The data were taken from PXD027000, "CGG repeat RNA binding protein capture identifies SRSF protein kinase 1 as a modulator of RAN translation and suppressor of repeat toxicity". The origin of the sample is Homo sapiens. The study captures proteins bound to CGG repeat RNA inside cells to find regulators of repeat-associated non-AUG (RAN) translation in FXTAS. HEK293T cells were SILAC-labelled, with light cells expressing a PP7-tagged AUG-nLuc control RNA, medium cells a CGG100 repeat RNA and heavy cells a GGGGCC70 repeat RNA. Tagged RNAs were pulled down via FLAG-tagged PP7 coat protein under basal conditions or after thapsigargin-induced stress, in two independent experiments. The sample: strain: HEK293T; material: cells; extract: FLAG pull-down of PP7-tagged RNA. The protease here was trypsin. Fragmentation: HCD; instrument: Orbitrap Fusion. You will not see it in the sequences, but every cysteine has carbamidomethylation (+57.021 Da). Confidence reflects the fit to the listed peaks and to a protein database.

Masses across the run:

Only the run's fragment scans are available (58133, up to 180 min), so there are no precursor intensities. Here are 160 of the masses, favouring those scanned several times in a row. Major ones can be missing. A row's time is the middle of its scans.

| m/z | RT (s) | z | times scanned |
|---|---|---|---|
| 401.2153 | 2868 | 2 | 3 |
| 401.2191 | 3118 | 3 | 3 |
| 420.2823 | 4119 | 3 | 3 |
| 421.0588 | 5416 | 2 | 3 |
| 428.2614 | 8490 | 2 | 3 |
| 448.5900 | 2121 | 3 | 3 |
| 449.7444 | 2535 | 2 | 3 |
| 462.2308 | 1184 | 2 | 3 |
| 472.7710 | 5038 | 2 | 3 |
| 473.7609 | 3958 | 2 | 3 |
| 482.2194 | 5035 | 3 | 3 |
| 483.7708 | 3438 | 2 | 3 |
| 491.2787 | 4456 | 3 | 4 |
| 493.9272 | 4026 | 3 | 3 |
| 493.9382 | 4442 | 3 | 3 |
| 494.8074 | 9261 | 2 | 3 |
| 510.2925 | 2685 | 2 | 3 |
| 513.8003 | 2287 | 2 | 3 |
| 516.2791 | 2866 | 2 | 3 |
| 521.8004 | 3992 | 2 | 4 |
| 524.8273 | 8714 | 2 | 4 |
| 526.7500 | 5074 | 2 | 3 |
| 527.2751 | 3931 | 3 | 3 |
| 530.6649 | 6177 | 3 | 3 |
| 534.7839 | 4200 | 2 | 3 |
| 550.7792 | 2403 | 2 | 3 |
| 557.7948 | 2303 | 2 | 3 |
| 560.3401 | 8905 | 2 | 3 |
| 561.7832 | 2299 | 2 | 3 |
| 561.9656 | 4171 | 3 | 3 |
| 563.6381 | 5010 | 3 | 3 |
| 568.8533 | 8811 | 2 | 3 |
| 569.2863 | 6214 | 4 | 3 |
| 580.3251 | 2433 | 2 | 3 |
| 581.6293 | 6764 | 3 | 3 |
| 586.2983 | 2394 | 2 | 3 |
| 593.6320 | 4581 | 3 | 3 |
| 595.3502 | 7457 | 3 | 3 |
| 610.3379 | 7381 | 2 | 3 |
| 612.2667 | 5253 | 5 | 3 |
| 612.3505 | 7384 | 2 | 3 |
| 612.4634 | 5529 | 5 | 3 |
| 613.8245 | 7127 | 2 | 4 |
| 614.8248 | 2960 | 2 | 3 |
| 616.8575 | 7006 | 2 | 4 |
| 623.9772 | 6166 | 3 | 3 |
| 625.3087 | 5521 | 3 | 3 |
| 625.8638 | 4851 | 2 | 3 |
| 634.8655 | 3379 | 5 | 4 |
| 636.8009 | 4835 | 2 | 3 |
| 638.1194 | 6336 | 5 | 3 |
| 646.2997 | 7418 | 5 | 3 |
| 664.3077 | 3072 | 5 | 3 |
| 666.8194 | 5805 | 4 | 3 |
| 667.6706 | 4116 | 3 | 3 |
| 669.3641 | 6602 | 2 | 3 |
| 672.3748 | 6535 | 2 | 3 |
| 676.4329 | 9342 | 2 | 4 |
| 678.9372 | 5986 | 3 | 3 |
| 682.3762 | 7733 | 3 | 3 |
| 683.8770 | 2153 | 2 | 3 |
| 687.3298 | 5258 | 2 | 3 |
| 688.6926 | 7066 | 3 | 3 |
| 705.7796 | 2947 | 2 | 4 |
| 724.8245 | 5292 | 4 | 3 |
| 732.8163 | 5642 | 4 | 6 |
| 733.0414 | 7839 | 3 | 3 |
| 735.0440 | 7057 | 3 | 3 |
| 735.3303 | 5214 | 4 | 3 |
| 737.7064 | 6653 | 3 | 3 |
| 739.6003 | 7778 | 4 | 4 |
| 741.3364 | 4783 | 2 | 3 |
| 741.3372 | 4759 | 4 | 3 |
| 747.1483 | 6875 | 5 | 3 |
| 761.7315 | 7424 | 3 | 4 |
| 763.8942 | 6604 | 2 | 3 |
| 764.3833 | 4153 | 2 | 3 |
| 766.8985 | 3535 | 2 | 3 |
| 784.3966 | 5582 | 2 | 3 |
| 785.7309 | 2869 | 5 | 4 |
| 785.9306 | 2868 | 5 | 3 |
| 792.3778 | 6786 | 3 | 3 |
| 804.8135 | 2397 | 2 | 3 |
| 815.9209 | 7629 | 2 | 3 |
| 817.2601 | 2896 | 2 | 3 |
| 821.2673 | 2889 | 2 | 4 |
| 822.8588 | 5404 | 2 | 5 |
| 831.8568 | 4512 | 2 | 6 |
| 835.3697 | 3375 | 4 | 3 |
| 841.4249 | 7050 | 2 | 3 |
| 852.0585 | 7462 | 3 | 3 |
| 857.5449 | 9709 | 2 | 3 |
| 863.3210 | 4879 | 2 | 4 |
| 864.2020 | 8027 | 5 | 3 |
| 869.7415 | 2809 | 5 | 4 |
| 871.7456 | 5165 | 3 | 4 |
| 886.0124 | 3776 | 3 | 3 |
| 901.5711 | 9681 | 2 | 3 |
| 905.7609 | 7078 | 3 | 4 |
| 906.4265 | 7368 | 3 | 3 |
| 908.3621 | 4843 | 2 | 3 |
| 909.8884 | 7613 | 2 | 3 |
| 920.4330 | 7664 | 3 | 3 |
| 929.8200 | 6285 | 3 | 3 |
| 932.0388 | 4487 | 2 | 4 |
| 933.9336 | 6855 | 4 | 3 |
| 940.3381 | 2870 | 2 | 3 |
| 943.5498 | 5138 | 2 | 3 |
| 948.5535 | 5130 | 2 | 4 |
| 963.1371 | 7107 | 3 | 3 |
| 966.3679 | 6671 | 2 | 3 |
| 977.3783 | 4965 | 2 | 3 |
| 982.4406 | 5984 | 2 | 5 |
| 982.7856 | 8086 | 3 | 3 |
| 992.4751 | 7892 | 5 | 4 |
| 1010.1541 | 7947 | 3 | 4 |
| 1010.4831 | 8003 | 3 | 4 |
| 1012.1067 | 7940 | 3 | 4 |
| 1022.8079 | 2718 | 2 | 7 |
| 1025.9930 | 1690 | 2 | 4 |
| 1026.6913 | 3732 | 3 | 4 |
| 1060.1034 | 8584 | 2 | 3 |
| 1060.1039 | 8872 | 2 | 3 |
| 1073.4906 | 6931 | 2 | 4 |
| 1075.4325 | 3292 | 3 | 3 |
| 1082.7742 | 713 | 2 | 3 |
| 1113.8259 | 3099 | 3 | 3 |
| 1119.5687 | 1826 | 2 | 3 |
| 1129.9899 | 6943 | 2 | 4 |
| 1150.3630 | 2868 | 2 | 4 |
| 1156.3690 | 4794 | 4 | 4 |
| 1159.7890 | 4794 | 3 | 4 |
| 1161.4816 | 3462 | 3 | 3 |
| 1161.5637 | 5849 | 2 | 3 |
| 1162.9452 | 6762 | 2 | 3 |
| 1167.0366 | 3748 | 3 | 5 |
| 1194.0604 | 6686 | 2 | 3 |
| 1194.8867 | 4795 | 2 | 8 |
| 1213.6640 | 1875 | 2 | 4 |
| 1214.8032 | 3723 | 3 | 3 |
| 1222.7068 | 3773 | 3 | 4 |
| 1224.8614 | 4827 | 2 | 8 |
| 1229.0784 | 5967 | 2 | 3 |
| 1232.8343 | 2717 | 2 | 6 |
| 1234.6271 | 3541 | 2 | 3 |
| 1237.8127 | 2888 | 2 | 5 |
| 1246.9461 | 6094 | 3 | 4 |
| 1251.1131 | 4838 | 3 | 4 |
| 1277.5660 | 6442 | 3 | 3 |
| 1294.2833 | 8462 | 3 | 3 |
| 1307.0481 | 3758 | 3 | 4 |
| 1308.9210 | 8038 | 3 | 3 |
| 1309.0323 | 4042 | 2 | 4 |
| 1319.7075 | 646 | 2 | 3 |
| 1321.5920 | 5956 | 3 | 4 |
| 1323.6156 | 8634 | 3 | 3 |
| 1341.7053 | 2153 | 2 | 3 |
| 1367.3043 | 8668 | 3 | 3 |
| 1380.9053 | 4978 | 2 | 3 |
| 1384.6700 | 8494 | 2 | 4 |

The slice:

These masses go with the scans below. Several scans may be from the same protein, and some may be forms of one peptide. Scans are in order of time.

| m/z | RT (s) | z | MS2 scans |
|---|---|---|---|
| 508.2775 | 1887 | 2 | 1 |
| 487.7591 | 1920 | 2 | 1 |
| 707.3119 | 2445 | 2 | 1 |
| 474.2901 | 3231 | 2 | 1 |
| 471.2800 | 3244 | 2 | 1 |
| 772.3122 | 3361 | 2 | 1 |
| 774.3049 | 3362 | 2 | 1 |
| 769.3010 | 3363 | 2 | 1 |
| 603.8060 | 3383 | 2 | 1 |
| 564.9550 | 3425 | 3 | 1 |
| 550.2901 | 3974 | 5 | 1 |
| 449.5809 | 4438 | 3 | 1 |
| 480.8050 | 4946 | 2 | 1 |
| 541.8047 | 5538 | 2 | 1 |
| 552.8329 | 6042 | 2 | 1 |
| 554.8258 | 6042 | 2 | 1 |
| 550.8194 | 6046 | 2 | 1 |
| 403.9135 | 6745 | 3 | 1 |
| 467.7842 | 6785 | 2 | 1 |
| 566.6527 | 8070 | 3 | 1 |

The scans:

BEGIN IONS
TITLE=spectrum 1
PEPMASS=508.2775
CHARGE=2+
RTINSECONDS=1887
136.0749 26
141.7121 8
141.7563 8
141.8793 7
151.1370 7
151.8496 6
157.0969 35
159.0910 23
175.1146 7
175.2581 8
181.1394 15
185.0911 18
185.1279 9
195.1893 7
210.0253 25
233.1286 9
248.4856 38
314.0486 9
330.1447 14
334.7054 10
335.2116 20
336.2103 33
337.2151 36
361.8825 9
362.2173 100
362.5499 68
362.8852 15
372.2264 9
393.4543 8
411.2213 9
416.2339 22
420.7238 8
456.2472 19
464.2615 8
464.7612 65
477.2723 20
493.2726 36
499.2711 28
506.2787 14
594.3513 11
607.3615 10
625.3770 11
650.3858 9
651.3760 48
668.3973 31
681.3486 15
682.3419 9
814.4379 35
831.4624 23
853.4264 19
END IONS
Ions assigned: y9 2+ at 464.7612, y7-NH3 at 651.3760, y8-NH3 at 814.4379, a2 at 157.0969, y7 at 668.3973, p-H2O 2+ at 499.2711, Y immonium at 136.0749, y8 at 831.4624, y8 2+ at 416.2339, y3 at 335.2116, y9-NH3 2+ at 456.2472, b2 at 185.0911, b7 at 681.3486, y1 at 181.1394, b3-H2O at 330.1447, y6-NH3 at 594.3513, y7 2+ at 334.7054
Likeliest peptide: SPYGGGR[Label:13C(6)]PGR[Label:13C(6)]
Estimated confidence: 0.99
Next best: none
Protein: Small ribosomal subunit protein uS4 (RPS9, P46781)

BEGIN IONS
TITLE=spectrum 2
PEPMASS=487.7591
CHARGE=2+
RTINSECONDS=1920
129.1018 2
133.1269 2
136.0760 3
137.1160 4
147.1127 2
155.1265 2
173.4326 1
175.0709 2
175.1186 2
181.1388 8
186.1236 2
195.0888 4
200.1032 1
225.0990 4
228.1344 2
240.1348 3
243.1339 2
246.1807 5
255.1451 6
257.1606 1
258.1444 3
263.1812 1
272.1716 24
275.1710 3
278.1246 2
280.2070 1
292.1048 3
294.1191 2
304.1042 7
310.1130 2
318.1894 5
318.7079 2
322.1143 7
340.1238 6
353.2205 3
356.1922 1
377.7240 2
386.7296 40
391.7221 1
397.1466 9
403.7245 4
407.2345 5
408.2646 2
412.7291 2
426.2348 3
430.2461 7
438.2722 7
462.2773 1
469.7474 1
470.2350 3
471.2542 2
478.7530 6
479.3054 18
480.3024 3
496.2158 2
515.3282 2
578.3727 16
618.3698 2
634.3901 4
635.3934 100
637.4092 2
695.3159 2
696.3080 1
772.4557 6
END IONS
Ions assigned: y6 at 635.3934, y7 2+ at 386.7296, y4 at 479.3054, y5 at 578.3727, b4 at 397.1466, y1 at 181.1388, b3-H2O at 322.1143, y8 2+ at 430.2461, b3 at 340.1238, p-H2O 2+ at 478.7530, y7 at 772.4557, internal SH at 225.0990, internal HG at 195.0888, y3 at 408.2646, a2 at 175.0709, b5 at 496.2158, y6-NH3 at 618.3698, b7 at 695.3159, internal QV at 228.1344, internal AQ at 200.1032, y2-NH3 at 263.1812, internal GVAQ at 356.1922, y2 at 280.2070, y4-NH3 at 462.2773
Likeliest peptide: DSHGVAQVR[Label:13C(6)]
Estimated confidence: 0.99
Next best: none
Protein: Small ribosomal subunit protein uS15 (RPS13, P62277)

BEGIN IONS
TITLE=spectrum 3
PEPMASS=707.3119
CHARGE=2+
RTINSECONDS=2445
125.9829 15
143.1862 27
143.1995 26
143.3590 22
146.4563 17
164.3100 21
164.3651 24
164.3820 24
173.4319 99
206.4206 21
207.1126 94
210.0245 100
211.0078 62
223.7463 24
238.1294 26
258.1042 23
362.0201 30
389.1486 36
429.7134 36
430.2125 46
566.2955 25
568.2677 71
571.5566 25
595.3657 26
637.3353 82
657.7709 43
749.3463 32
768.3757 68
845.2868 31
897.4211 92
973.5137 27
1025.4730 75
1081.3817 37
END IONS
Ions assigned: y7 at 897.4211, y5 at 637.3353, y8 at 1025.4730, y9-H2O 2+ at 568.2677, y6 at 768.3757, b3 at 389.1486, y4 at 566.2955
Likeliest peptide: MEQQEMAQQER[Label:13C(6)]
Estimated confidence: 0.99
Next best: none

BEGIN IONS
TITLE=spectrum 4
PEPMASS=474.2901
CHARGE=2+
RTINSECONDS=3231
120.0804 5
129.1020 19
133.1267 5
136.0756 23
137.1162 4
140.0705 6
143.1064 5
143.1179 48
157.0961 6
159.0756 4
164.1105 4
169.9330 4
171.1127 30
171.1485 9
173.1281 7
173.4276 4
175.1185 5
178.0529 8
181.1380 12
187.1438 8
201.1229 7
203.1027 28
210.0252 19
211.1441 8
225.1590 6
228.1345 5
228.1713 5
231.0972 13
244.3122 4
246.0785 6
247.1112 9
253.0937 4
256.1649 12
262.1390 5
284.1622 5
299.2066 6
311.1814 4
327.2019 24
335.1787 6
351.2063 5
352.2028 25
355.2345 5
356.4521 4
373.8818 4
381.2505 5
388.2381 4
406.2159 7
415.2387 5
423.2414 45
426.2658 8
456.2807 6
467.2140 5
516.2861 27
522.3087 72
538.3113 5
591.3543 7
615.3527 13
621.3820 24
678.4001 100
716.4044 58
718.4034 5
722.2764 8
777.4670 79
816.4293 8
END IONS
Ions assigned: y8 at 678.4001, y9 at 777.4670, y6 at 522.3087, a2 at 143.1179, y5 at 423.2414, b2 at 171.1127, y4 at 352.2028, b4 at 327.2019, y7 at 621.3820, internal VG-CO at 129.1020, internal VVG at 256.1649, y1 at 181.1380, b5 at 426.2658, y5-NH3 at 406.2159, a4 at 299.2066, y4-NH3 at 335.1787, internal VG at 157.0961, internal VVGV at 355.2345, internal VAG at 228.1345, y1-NH3 at 164.1105
Likeliest peptide: AVVGVVAGGGR[Label:13C(6)]
Estimated confidence: 0.99
Next best: none
Protein: Large ribosomal subunit protein uL2 (RPL8, P62917)

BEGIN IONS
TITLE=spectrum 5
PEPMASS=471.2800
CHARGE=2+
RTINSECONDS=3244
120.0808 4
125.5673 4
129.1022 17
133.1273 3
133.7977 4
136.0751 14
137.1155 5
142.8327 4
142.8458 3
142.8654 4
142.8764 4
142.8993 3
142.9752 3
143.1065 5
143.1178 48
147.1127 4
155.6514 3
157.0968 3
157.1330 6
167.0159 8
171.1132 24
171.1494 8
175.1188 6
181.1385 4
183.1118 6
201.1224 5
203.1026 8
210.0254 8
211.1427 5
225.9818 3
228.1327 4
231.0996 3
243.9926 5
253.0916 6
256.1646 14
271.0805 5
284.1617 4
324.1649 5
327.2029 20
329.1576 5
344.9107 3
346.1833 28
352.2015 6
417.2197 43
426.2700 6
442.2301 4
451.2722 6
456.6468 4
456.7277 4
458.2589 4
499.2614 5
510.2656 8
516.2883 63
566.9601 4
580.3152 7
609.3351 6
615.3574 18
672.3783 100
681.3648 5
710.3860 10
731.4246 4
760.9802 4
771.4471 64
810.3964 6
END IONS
Against scan 4, the neutral mass is about 6.02 Da lighter. Shared peaks include that scan's b2, b4 and b5. Moved by the same mass: that scan's y1 to 175.1188, y4 to 346.1833, y5 to 417.2197, y6 to 516.2883, y7 to 615.3574.
Ions assigned: y8 at 672.3783, y9 at 771.4471, y6 at 516.2883, a2 at 143.1178, y5 at 417.2197, y4 at 346.1833, b2 at 171.1132, b4 at 327.2029, y7 at 615.3574, internal VG-CO at 129.1022, internal VVG at 256.1646, y1 at 175.1188, b5 at 426.2700, y4-NH3 at 329.1576, y6-NH3 at 499.2614, internal VAG at 228.1327, internal VG at 157.0968
Likeliest peptide: AVVGVVAGGGR
Estimated confidence: 0.99
Next best: none
Protein: Large ribosomal subunit protein uL2 (RPL8, P62917)

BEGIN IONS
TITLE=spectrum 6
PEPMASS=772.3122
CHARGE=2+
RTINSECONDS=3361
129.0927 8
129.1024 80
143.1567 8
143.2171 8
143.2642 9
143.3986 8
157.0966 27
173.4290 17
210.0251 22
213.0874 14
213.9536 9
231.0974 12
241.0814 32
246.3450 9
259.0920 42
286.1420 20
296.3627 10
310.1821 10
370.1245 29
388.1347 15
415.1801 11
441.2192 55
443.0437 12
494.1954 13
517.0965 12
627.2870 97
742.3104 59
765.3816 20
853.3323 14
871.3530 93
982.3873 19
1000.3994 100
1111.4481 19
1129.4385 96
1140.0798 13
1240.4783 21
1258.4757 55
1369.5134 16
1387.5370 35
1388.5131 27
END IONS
Ions assigned: y8 at 1000.3994, y5 at 627.2870, y9 at 1129.4385, y7 at 871.3530, a2 at 129.1024, y6 at 742.3104, y3 at 441.2192, y10 at 1258.4757, internal EE at 259.0920, y11 at 1387.5370, internal EE-H2O at 241.0814, internal EEE-H2O at 370.1245, b2 at 157.0966, y10-H2O at 1240.4783, b3 at 286.1420, y9-H2O at 1111.4481, y8-H2O at 982.3873, y11-H2O at 1369.5134, internal EEE at 388.1347, y7-H2O at 853.3323, internal EE-CO at 231.0974, b4 at 415.1801, y2 at 310.1821
Likeliest peptide: GVEEEEEDGEMR[Label:13C(6)]E
Estimated confidence: 0.99
Next best: none
Protein: Small nuclear ribonucleoprotein F (SNRPF, P62306)

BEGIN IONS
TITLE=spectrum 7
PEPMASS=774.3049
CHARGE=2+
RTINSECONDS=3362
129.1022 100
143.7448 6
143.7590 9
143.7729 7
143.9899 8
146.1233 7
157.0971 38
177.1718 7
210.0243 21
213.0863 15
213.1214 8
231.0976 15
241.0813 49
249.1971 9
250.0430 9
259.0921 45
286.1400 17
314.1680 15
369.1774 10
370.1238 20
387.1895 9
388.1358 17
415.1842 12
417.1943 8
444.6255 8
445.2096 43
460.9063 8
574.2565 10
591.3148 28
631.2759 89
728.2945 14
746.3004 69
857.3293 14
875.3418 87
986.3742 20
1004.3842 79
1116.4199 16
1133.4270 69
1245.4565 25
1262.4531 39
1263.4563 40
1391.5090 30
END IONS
Relative to scan 6, the neutral mass is about 3.99 Da heavier. The peaks in common include scan 6's b2, b3 and b4. Moved by the same mass: that scan's y2 to 314.1680, y3 to 445.2096, y5 to 631.2759, y6 to 746.3004, y7 to 875.3418.
Ions assigned: a2 at 129.1022, y5 at 631.2759, y7 at 875.3418, y8 at 1004.3842, y6 at 746.3004, y9 at 1133.4270, internal EE-H2O at 241.0813, internal EE at 259.0921, y3 at 445.2096, y10 isotope at 1263.4563, y10 at 1262.4531, b2 at 157.0971, y11 at 1391.5090, y10-NH3 at 1245.4565, internal EEE-H2O at 370.1238, y8-H2O at 986.3742, b3 at 286.1400, internal EEE at 388.1358, y2 at 314.1680, internal EE-CO at 231.0976, y7-H2O at 857.3293, y6-H2O at 728.2945, b4 at 415.1842, y4 at 574.2565, a4 at 387.1895
Likeliest peptide: GVEEEEEDGEMR[Label:13C(6)15N(4)]E
Estimated confidence: 0.99
Next best: none
Protein: Small nuclear ribonucleoprotein F (SNRPF, P62306)

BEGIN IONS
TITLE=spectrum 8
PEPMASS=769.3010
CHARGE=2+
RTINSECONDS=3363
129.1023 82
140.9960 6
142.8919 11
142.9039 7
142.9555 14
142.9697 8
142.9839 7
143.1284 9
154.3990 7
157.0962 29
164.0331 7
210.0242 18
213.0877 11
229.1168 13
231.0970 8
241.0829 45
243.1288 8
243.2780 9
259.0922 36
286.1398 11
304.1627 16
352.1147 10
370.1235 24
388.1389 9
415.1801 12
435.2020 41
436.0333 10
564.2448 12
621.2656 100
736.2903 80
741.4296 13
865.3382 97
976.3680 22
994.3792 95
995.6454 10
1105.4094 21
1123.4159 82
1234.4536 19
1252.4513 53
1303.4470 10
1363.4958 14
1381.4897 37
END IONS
Against scan 6, the neutral mass is about 6.02 Da lighter. The peaks in common include that scan's b2, b3 and b4. Moved by the same mass: scan 6's y2 to 304.1627, y3 to 435.2020, y5 to 621.2656, y6 to 736.2903, y7 to 865.3382.
Ions assigned: y5 at 621.2656, y7 at 865.3382, y8 at 994.3792, a2 at 129.1023, y9 at 1123.4159, y6 at 736.2903, y10 at 1252.4513, internal EE-H2O at 241.0829, y3 at 435.2020, y11 at 1381.4897, internal EE at 259.0922, b2 at 157.0962, y8-H2O at 976.3680, y9-H2O at 1105.4094, b11 at 1234.4536, y2 at 304.1627, y11-H2O at 1363.4958, internal VE at 229.1168, y4 at 564.2448, b4 at 415.1801, b3 at 286.1398, internal EE-CO at 231.0970
Likeliest peptide: GVEEEEEDGEMRE
Estimated confidence: 0.99
Next best: none
Protein: Small nuclear ribonucleoprotein F (SNRPF, P62306)

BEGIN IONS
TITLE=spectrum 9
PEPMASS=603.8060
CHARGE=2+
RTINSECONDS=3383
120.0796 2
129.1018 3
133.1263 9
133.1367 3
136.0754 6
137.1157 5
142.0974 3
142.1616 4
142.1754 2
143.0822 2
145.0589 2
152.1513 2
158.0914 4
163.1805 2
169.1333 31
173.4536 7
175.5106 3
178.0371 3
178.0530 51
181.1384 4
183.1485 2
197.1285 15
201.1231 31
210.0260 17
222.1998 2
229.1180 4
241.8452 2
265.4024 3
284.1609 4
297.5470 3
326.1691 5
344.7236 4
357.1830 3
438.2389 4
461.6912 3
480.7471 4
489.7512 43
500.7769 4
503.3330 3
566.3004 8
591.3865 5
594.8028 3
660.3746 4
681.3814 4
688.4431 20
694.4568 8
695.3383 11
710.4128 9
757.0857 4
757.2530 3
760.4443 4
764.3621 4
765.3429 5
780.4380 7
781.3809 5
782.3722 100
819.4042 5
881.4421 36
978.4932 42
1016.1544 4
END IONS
Ions assigned: y6 at 782.3722, y8 2+ at 489.7512, y8 at 978.4932, y7 at 881.4421, internal PV-CO at 169.1333, a2 at 201.1231, internal PV at 197.1285, y5 at 695.3383, y4 at 566.3004, y6-NH3 at 765.3429, b3 at 326.1691, y1 at 181.1384, y6-H2O at 764.3621, b2 at 229.1180, y8-H2O 2+ at 480.7471, internal PVS at 284.1609, y3 at 438.2389, p-H2O 2+ at 594.8028
Likeliest peptide: DLPVSEQQER[Label:13C(6)]
Estimated confidence: 0.99
Next best: none
Protein: 26S proteasome non-ATPase regulatory subunit 13 (PSMD13, Q9UNM6)

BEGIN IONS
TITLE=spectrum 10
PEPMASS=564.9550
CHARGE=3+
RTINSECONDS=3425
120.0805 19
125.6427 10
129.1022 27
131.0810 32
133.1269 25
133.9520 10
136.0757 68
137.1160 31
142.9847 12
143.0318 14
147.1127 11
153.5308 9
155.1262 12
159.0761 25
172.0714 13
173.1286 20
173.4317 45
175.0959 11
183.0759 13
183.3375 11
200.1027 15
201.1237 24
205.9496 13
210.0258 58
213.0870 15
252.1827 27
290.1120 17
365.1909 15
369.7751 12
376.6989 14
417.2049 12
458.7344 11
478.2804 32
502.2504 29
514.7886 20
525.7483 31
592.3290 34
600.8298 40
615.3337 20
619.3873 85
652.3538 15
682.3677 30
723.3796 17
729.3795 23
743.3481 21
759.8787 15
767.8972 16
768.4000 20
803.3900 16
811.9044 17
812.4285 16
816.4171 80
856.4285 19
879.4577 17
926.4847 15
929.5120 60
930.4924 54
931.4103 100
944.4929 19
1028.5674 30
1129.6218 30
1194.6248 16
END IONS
Ions assigned: y7 at 816.4171, Y immonium at 136.0757, y8 at 929.5120, y11 2+ at 600.8298, y5 at 592.3290, y4 at 478.2804, a2 at 131.0810, y9 at 1028.5674, y10 at 1129.6218, y12 2+ at 682.3677, y2 at 252.1827, b2 at 159.0761, y1-H2O at 133.1269, y6 at 729.3795, y14 2+ isotope at 768.4000, y9 2+ at 514.7886, y14 2+ at 767.8972, y6 2+ at 365.1909
Likeliest peptide: ASGNYATVISHNPETK[Label:2H(4)]
Estimated confidence: 0.99
Next best: none
Protein: Large ribosomal subunit protein uL2 (RPL8, P62917)

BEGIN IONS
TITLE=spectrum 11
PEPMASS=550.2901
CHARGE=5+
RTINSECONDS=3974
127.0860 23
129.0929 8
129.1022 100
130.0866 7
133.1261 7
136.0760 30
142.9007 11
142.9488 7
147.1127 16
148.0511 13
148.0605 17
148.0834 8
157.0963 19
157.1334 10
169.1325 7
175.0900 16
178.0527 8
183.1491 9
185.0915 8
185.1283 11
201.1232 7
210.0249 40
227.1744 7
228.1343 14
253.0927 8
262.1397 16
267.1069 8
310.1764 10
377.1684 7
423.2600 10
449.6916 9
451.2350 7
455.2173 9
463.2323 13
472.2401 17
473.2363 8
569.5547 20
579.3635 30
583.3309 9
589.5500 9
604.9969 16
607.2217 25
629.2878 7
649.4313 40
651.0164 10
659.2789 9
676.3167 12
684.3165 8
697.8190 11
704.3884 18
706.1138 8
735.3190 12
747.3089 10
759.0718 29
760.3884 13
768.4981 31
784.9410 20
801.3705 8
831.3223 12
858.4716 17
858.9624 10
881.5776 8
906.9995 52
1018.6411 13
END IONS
Ions assigned: a2 at 129.1022, y17 2+ at 906.9995, y7 at 768.4981, y5 at 579.3635, y21 3+ at 759.0718, y15 2+ at 784.9410, b2 at 157.0963, y16 2+ at 858.4716, y17 3+ at 604.9969, b3 at 228.1343, y9 at 1018.6411, internal PVEH at 463.2323, y8 at 881.5776, b16 2+ at 801.3705
Likeliest peptide: GVAMNPVEHPFGGGNHQHIGK[Label:2H(4)]PSTIR[Label:13C(6)]
Estimated confidence: 0.90
Next best: none
Protein: Large ribosomal subunit protein uL2 (RPL8, P62917)

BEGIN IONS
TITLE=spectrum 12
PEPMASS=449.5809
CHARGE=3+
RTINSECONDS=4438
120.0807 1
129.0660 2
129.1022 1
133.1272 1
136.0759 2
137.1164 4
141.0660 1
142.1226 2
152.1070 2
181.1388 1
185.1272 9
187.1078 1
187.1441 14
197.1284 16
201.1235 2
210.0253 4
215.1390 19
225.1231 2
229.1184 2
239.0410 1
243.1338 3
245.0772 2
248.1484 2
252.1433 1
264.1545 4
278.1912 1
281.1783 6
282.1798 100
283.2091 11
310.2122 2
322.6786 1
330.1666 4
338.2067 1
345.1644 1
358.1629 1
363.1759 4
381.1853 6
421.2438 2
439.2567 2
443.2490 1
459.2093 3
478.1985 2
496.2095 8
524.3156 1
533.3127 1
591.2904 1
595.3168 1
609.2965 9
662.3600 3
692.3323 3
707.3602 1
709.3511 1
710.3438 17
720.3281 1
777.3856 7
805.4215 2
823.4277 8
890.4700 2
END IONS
Ions assigned: y2 at 282.1798, a2 at 215.1390, y1 at 185.1272, internal DEK[Label:13C(6)15N(2)]D at 496.2095, y6 at 777.3856, internal DEK[Label:13C(6)15N(2)] at 381.1853, internal TLD at 330.1666, internal DEK[Label:13C(6)15N(2)]-H2O at 363.1759, b2 at 243.1338, y5 at 662.3600, internal TLDE at 459.2093, b2-H2O at 225.1231, internal LD-CO at 201.1235, b4-H2O at 439.2567, y7 at 890.4700, internal DE at 245.0772, internal LD at 229.1184, internal K[Label:13C(6)15N(2)]D at 252.1433, internal LTLD at 443.2490, y5-H2O 2+ at 322.6786, internal LDE at 358.1629, y4 at 533.3127, b3-H2O at 338.2067
Likeliest peptide: ELLTLDEK[Label:13C(6)15N(2)]DPR[Label:13C(6)15N(4)]
Estimated confidence: 0.99
Next best: none
Protein: Small ribosomal subunit protein uS4 (RPS9, P46781)

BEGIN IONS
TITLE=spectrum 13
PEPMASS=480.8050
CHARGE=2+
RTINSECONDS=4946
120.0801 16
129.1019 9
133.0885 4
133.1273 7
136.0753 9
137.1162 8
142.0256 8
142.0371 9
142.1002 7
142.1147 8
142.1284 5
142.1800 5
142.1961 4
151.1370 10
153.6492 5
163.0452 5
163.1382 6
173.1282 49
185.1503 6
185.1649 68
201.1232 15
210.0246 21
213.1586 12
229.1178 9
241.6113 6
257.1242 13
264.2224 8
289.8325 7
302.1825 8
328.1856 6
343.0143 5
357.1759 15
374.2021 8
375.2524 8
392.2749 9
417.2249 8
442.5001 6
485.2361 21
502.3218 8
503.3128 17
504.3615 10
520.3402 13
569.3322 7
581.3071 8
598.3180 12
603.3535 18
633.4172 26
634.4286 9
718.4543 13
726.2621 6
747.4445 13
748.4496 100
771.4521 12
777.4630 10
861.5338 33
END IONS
Ions assigned: y6 at 748.4496, a2 at 185.1649, y7 at 861.5338, y5 at 633.4172, internal DLQQ at 485.2361, y4-NH3 at 503.3128, internal LD-CO at 201.1232, internal DLQ at 357.1759, y4 at 520.3402, internal QQ at 257.1242, b2 at 213.1586, y1 at 151.1370, y3 at 392.2749, internal LD at 229.1178, y3-NH3 at 375.2524, y2 at 264.2224, y1-H2O at 133.1273, b5 at 569.3322, b3 at 328.1856
Likeliest peptide: VLDLQQIK[Label:2H(4)]
Estimated confidence: 0.99
Next best: none
Protein: 26S proteasome non-ATPase regulatory subunit 13 (PSMD13, Q9UNM6)

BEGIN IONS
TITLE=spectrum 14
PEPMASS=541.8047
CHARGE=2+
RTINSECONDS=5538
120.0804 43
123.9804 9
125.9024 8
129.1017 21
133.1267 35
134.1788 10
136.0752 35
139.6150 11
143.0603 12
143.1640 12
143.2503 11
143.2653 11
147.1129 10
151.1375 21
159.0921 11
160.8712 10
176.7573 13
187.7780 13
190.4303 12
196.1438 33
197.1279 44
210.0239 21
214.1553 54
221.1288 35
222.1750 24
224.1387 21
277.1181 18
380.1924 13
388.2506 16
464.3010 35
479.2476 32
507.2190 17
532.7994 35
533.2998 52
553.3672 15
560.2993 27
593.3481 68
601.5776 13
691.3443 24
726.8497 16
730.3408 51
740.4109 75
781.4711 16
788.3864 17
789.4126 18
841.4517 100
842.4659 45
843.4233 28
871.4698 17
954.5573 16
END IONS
Ions assigned: y7 at 841.4517, y6 at 740.4109, y5 at 593.3481, a2 at 214.1553, b6-H2O at 730.3408, F immonium at 120.0804, p-H2O 2+ at 532.7994, y4 at 464.3010, y1-H2O at 133.1267, b7-H2O at 843.4233, y2 at 222.1750, b2-H2O at 224.1387, y1 at 151.1375, internal FE at 277.1181
Likeliest peptide: QLTFEEIAK[Label:2H(4)]
Estimated confidence: 0.99
Next best: none
Protein: 26S proteasome non-ATPase regulatory subunit 13 (PSMD13, Q9UNM6)

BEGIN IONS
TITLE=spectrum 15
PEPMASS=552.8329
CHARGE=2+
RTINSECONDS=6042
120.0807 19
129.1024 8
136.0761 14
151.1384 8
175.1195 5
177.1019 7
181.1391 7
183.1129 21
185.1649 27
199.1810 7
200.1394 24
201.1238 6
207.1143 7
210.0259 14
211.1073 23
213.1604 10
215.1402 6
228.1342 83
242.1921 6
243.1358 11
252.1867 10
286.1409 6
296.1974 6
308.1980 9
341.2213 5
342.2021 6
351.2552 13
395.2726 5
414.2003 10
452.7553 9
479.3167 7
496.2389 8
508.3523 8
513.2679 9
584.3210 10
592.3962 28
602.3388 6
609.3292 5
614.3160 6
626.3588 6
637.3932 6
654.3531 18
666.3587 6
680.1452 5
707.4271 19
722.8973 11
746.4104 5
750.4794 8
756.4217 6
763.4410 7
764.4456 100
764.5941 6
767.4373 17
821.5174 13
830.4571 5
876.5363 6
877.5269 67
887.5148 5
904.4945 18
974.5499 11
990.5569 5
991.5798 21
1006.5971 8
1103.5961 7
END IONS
Ions assigned: y7 at 764.4456, b2 at 228.1342, y8 at 877.5269, y5 at 592.3962, a2 at 200.1394, b2-NH3 at 211.1073, y9 at 991.5798, internal VT-H2O at 183.1129, y6 at 707.4271, y3 at 351.2552, y9-NH3 at 974.5499, y2 at 252.1867, internal GDLQ at 414.2003, b5 at 513.2679, y1 at 151.1384, b5-NH3 at 496.2389, y4 at 479.3167, internal IGD at 286.1409, b6 at 626.3588, internal VT at 201.1238, b3 at 341.2213, b6-NH3 at 609.3292
Likeliest peptide: LNIGDLQVTK[Label:2H(4)]
Estimated confidence: 0.99
Next best: none
Protein: 26S proteasome non-ATPase regulatory subunit 13 (PSMD13, Q9UNM6)

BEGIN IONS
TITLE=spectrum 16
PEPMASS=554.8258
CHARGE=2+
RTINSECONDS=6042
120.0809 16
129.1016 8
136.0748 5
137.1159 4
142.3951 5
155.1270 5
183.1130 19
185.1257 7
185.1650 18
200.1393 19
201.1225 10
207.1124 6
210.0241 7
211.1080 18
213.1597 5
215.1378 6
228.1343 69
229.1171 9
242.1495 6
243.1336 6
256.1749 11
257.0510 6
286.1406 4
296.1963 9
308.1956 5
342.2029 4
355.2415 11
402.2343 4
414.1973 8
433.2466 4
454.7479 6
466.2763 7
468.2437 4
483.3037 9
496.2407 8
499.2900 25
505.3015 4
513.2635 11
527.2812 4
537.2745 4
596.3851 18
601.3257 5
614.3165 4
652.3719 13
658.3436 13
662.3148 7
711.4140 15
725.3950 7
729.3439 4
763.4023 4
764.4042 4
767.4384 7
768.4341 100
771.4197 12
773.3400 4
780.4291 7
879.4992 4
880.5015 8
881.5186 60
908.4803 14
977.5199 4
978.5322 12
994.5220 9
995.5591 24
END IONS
Relative to scan 15, this peptide measures about 3.99 Da heavier. The peaks in common include that scan's b2 and b5. Moved by the same mass: scan 15's y1 to 155.1270, y2 to 256.1749, y3 to 355.2415, y4 to 483.3037, y5 to 596.3851.
Ions assigned: y7 at 768.4341, b2 at 228.1343, y8 at 881.5186, y9 at 995.5591, internal VT-H2O at 183.1130, a2 at 200.1393, y5 at 596.3851, b2-NH3 at 211.1080, y6 at 711.4140, y9-NH3 at 978.5322, y2 at 256.1749, b5 at 513.2635, y3 at 355.2415, internal VT at 201.1225, internal DL at 229.1171, y4 at 483.3037, internal GDLQ at 414.1973, b5-NH3 at 496.2407, y4-NH3 at 466.2763, internal LQ at 242.1495, y1 at 155.1270, y1-H2O at 137.1159, internal IGD at 286.1406
Likeliest peptide: LNIGDLQVTK[Label:13C(6)15N(2)]
Estimated confidence: 0.99
Next best: none
Protein: 26S proteasome non-ATPase regulatory subunit 13 (PSMD13, Q9UNM6)

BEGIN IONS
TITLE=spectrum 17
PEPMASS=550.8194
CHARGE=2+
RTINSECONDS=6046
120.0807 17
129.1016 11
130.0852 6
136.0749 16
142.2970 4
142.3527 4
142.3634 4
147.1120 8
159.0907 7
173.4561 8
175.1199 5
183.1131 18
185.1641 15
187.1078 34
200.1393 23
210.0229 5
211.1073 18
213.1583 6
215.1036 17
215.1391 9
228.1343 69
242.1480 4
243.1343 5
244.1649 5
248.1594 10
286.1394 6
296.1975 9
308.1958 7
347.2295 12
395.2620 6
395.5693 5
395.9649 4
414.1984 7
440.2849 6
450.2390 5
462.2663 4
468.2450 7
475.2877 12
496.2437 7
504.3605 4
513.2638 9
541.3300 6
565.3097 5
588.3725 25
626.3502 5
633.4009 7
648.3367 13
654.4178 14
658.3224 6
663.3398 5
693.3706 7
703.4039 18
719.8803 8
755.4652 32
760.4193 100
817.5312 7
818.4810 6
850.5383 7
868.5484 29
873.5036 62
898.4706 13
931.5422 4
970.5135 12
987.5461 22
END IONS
Compared with scan 15, the neutral mass is about 4.03 Da lighter. Shared peaks include scan 15's b2, b5 and b6. Moved by the same mass: that scan's y1 to 147.1120, y2 to 248.1594, y3 to 347.2295, y4 to 475.2877, y5 to 588.3725.
Ions assigned: y7 at 760.4193, b2 at 228.1343, y8 at 873.5036, y5 at 588.3725, a2 at 200.1393, y9 at 987.5461, y6 at 703.4039, b2-NH3 at 211.1073, y9-NH3 at 970.5135, y4 at 475.2877, y3 at 347.2295, y1-H2O at 129.1016, y2 at 248.1594, b5 at 513.2638, y1 at 147.1120, b5-NH3 at 496.2437, internal GDLQ at 414.1984, internal IGD at 286.1394, y1-NH3 at 130.0852, b6 at 626.3502, internal LQ at 242.1480
Likeliest peptide: LNIGDLQVTK
Estimated confidence: 0.99
Next best: none
Protein: 26S proteasome non-ATPase regulatory subunit 13 (PSMD13, Q9UNM6)

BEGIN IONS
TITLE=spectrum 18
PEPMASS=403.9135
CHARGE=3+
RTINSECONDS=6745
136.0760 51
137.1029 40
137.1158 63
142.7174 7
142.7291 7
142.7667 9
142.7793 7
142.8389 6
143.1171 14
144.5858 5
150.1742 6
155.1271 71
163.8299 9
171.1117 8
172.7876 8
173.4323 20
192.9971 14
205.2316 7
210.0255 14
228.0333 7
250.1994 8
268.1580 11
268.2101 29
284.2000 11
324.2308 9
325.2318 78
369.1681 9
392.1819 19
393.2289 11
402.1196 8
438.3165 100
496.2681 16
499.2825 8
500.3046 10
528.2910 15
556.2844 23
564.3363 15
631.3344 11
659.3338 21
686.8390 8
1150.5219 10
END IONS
Ions assigned: y4 at 438.3165, y3 at 325.2318, y1 at 155.1271, y1-H2O at 137.1158, Y immonium at 136.0760, y2 at 268.2101, b5 at 659.3338, internal LDY at 392.1819, b4 at 496.2681, internal K[Label:13C(6)15N(2)]LDY at 528.2910, internal LG-CO at 143.1171, a5 at 631.3344, b2 at 268.1580, internal LG at 171.1117, y2-H2O at 250.1994
Likeliest peptide: MK[Label:13C(6)15N(2)]LDYILGLK[Label:13C(6)15N(2)]
Estimated confidence: 0.99
Next best: none
Protein: Small ribosomal subunit protein uS4 (RPS9, P46781)

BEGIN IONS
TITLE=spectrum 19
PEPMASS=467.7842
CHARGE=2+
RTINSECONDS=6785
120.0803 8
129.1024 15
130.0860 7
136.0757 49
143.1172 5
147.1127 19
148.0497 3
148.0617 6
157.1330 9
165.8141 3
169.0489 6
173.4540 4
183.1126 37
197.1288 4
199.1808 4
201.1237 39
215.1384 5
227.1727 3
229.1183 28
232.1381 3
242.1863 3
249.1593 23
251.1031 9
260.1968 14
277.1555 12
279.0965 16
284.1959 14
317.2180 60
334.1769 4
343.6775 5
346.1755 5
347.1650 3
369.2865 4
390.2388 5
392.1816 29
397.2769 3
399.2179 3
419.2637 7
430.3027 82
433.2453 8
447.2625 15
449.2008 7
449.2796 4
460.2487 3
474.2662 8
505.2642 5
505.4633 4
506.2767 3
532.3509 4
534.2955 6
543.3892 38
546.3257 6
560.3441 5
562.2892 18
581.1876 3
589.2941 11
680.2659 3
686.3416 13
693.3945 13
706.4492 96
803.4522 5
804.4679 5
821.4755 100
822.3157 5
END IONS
Ions assigned: y7 at 821.4755, y6 at 706.4492, y4 at 430.3027, y3 at 317.2180, Y immonium at 136.0757, a2 at 201.1237, y5 at 543.3892, b3 at 392.1816, b2 at 229.1183, internal YI-CO at 249.1593, y1 at 147.1127, internal DY at 279.0965, internal YILG at 447.2625, y1-H2O at 129.1024, y2 at 260.1968, internal ILG at 284.1959, internal YI at 277.1555, internal DY-CO at 251.1031, y1-NH3 at 130.0860, b4 at 505.2642, internal YIL at 390.2388, y2-H2O at 242.1863
Likeliest peptide: LDYILGLK
Estimated confidence: 0.99
Next best: none
Protein: Small ribosomal subunit protein uS4 (RPS9, P46781)

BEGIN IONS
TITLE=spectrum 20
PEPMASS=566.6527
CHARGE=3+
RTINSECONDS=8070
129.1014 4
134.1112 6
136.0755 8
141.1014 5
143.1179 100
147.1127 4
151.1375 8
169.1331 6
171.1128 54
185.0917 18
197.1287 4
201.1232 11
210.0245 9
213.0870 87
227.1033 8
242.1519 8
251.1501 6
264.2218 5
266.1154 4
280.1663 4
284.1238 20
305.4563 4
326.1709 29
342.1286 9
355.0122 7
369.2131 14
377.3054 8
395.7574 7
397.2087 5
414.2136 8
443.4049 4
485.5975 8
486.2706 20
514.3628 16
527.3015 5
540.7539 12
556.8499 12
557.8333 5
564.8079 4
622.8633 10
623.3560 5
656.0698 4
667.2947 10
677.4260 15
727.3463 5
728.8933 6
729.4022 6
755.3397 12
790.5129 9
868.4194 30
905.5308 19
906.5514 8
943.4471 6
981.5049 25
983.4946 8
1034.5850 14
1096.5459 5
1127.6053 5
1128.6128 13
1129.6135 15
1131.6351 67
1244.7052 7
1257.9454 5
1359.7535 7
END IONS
Ions assigned: a2 at 143.1179, internal PD at 213.0870, y9 at 1131.6351, b2 at 171.1128, internal PDL at 326.1709, internal APD at 284.1238, y12 3+ at 486.2706, y7 at 905.5308, internal PD-CO at 185.0917, y4 at 514.3628, y5 at 677.4260, y8 at 1034.5850, internal PEDLYH at 755.3397, internal PDLPED at 667.2947, y10 2+ at 622.8633, y6 at 790.5129, internal PED at 342.1286, y1 at 151.1375, Y immonium at 136.0755, b3 at 242.1519, internal LYH at 414.2136, internal PE at 227.1033, y3 at 377.3054, y6 2+ at 395.7574, y10 at 1244.7052, y11 at 1359.7535, internal HL at 251.1501, y1-NH3 at 134.1112, y12 2+ at 728.8933, internal LAPD at 397.2087, y2 at 264.2218
Likeliest peptide: GLAPDLPEDLYHLIK[Label:2H(4)]
Estimated confidence: 0.99
Next best: none
Protein: Small ribosomal subunit protein uS15 (RPS13, P62277)

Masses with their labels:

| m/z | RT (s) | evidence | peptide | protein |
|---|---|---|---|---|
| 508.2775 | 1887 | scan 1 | SPYGGGR[Label:13C(6)]PGR[Label:13C(6)] | RPS9 |
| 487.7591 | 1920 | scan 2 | DSHGVAQVR[Label:13C(6)] | RPS13 |
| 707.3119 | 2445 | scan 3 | MEQQEMAQQER[Label:13C(6)] | - |
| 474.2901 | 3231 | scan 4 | AVVGVVAGGGR[Label:13C(6)] | RPL8 |
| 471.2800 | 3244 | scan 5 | AVVGVVAGGGR | RPL8 |
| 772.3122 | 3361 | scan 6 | GVEEEEEDGEMR[Label:13C(6)]E | SNRPF |
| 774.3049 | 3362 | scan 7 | GVEEEEEDGEMR[Label:13C(6)15N(4)]E | SNRPF |
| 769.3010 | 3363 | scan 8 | GVEEEEEDGEMRE | SNRPF |
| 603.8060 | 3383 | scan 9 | DLPVSEQQER[Label:13C(6)] | PSMD13 |
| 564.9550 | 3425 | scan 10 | ASGNYATVISHNPETK[Label:2H(4)] | RPL8 |
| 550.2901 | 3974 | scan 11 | GVAMNPVEHPFGGGNHQHIGK[Label:2H(4)]PSTIR[Label:13C(6)] | RPL8 |
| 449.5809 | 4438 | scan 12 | ELLTLDEK[Label:13C(6)15N(2)]DPR[Label:13C(6)15N(4)] | RPS9 |
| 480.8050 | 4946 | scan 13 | VLDLQQIK[Label:2H(4)] | PSMD13 |
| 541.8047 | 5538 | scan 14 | QLTFEEIAK[Label:2H(4)] | PSMD13 |
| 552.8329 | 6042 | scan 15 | LNIGDLQVTK[Label:2H(4)] | PSMD13 |
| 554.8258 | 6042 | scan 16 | LNIGDLQVTK[Label:13C(6)15N(2)] | PSMD13 |
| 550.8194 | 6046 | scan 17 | LNIGDLQVTK | PSMD13 |
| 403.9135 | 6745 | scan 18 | MK[Label:13C(6)15N(2)]LDYILGLK[Label:13C(6)15N(2)] | RPS9 |
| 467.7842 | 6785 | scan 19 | LDYILGLK | RPS9 |
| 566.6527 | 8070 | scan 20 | GLAPDLPEDLYHLIK[Label:2H(4)] | RPS13 |

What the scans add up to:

- Scans 1, 12, 18 and 19: 4 peptides of Small ribosomal subunit protein uS4 (RPS9, P46781). These scans cover residues 59-69, 92-101 and 163-172 of its 194 residues.
- Scans 2 and 20: 2 peptides of Small ribosomal subunit protein uS15 (RPS13, P62277). These scans cover residues 56-64 and 79-93 of its 151 residues.
- Scans 4, 5, 10 and 11: 3 peptides of Large ribosomal subunit protein uL2 (RPL8, P62917). These scans cover residues 129-144, 164-174 and 201-226 of its 257 residues.
- Scans 9, 13, 14, 15, 16 and 17: 4 peptides of 26S proteasome non-ATPase regulatory subunit 13 (PSMD13, Q9UNM6). These scans cover residues 123-132, 187-196, 290-298 and 340-347 of its 376 residues.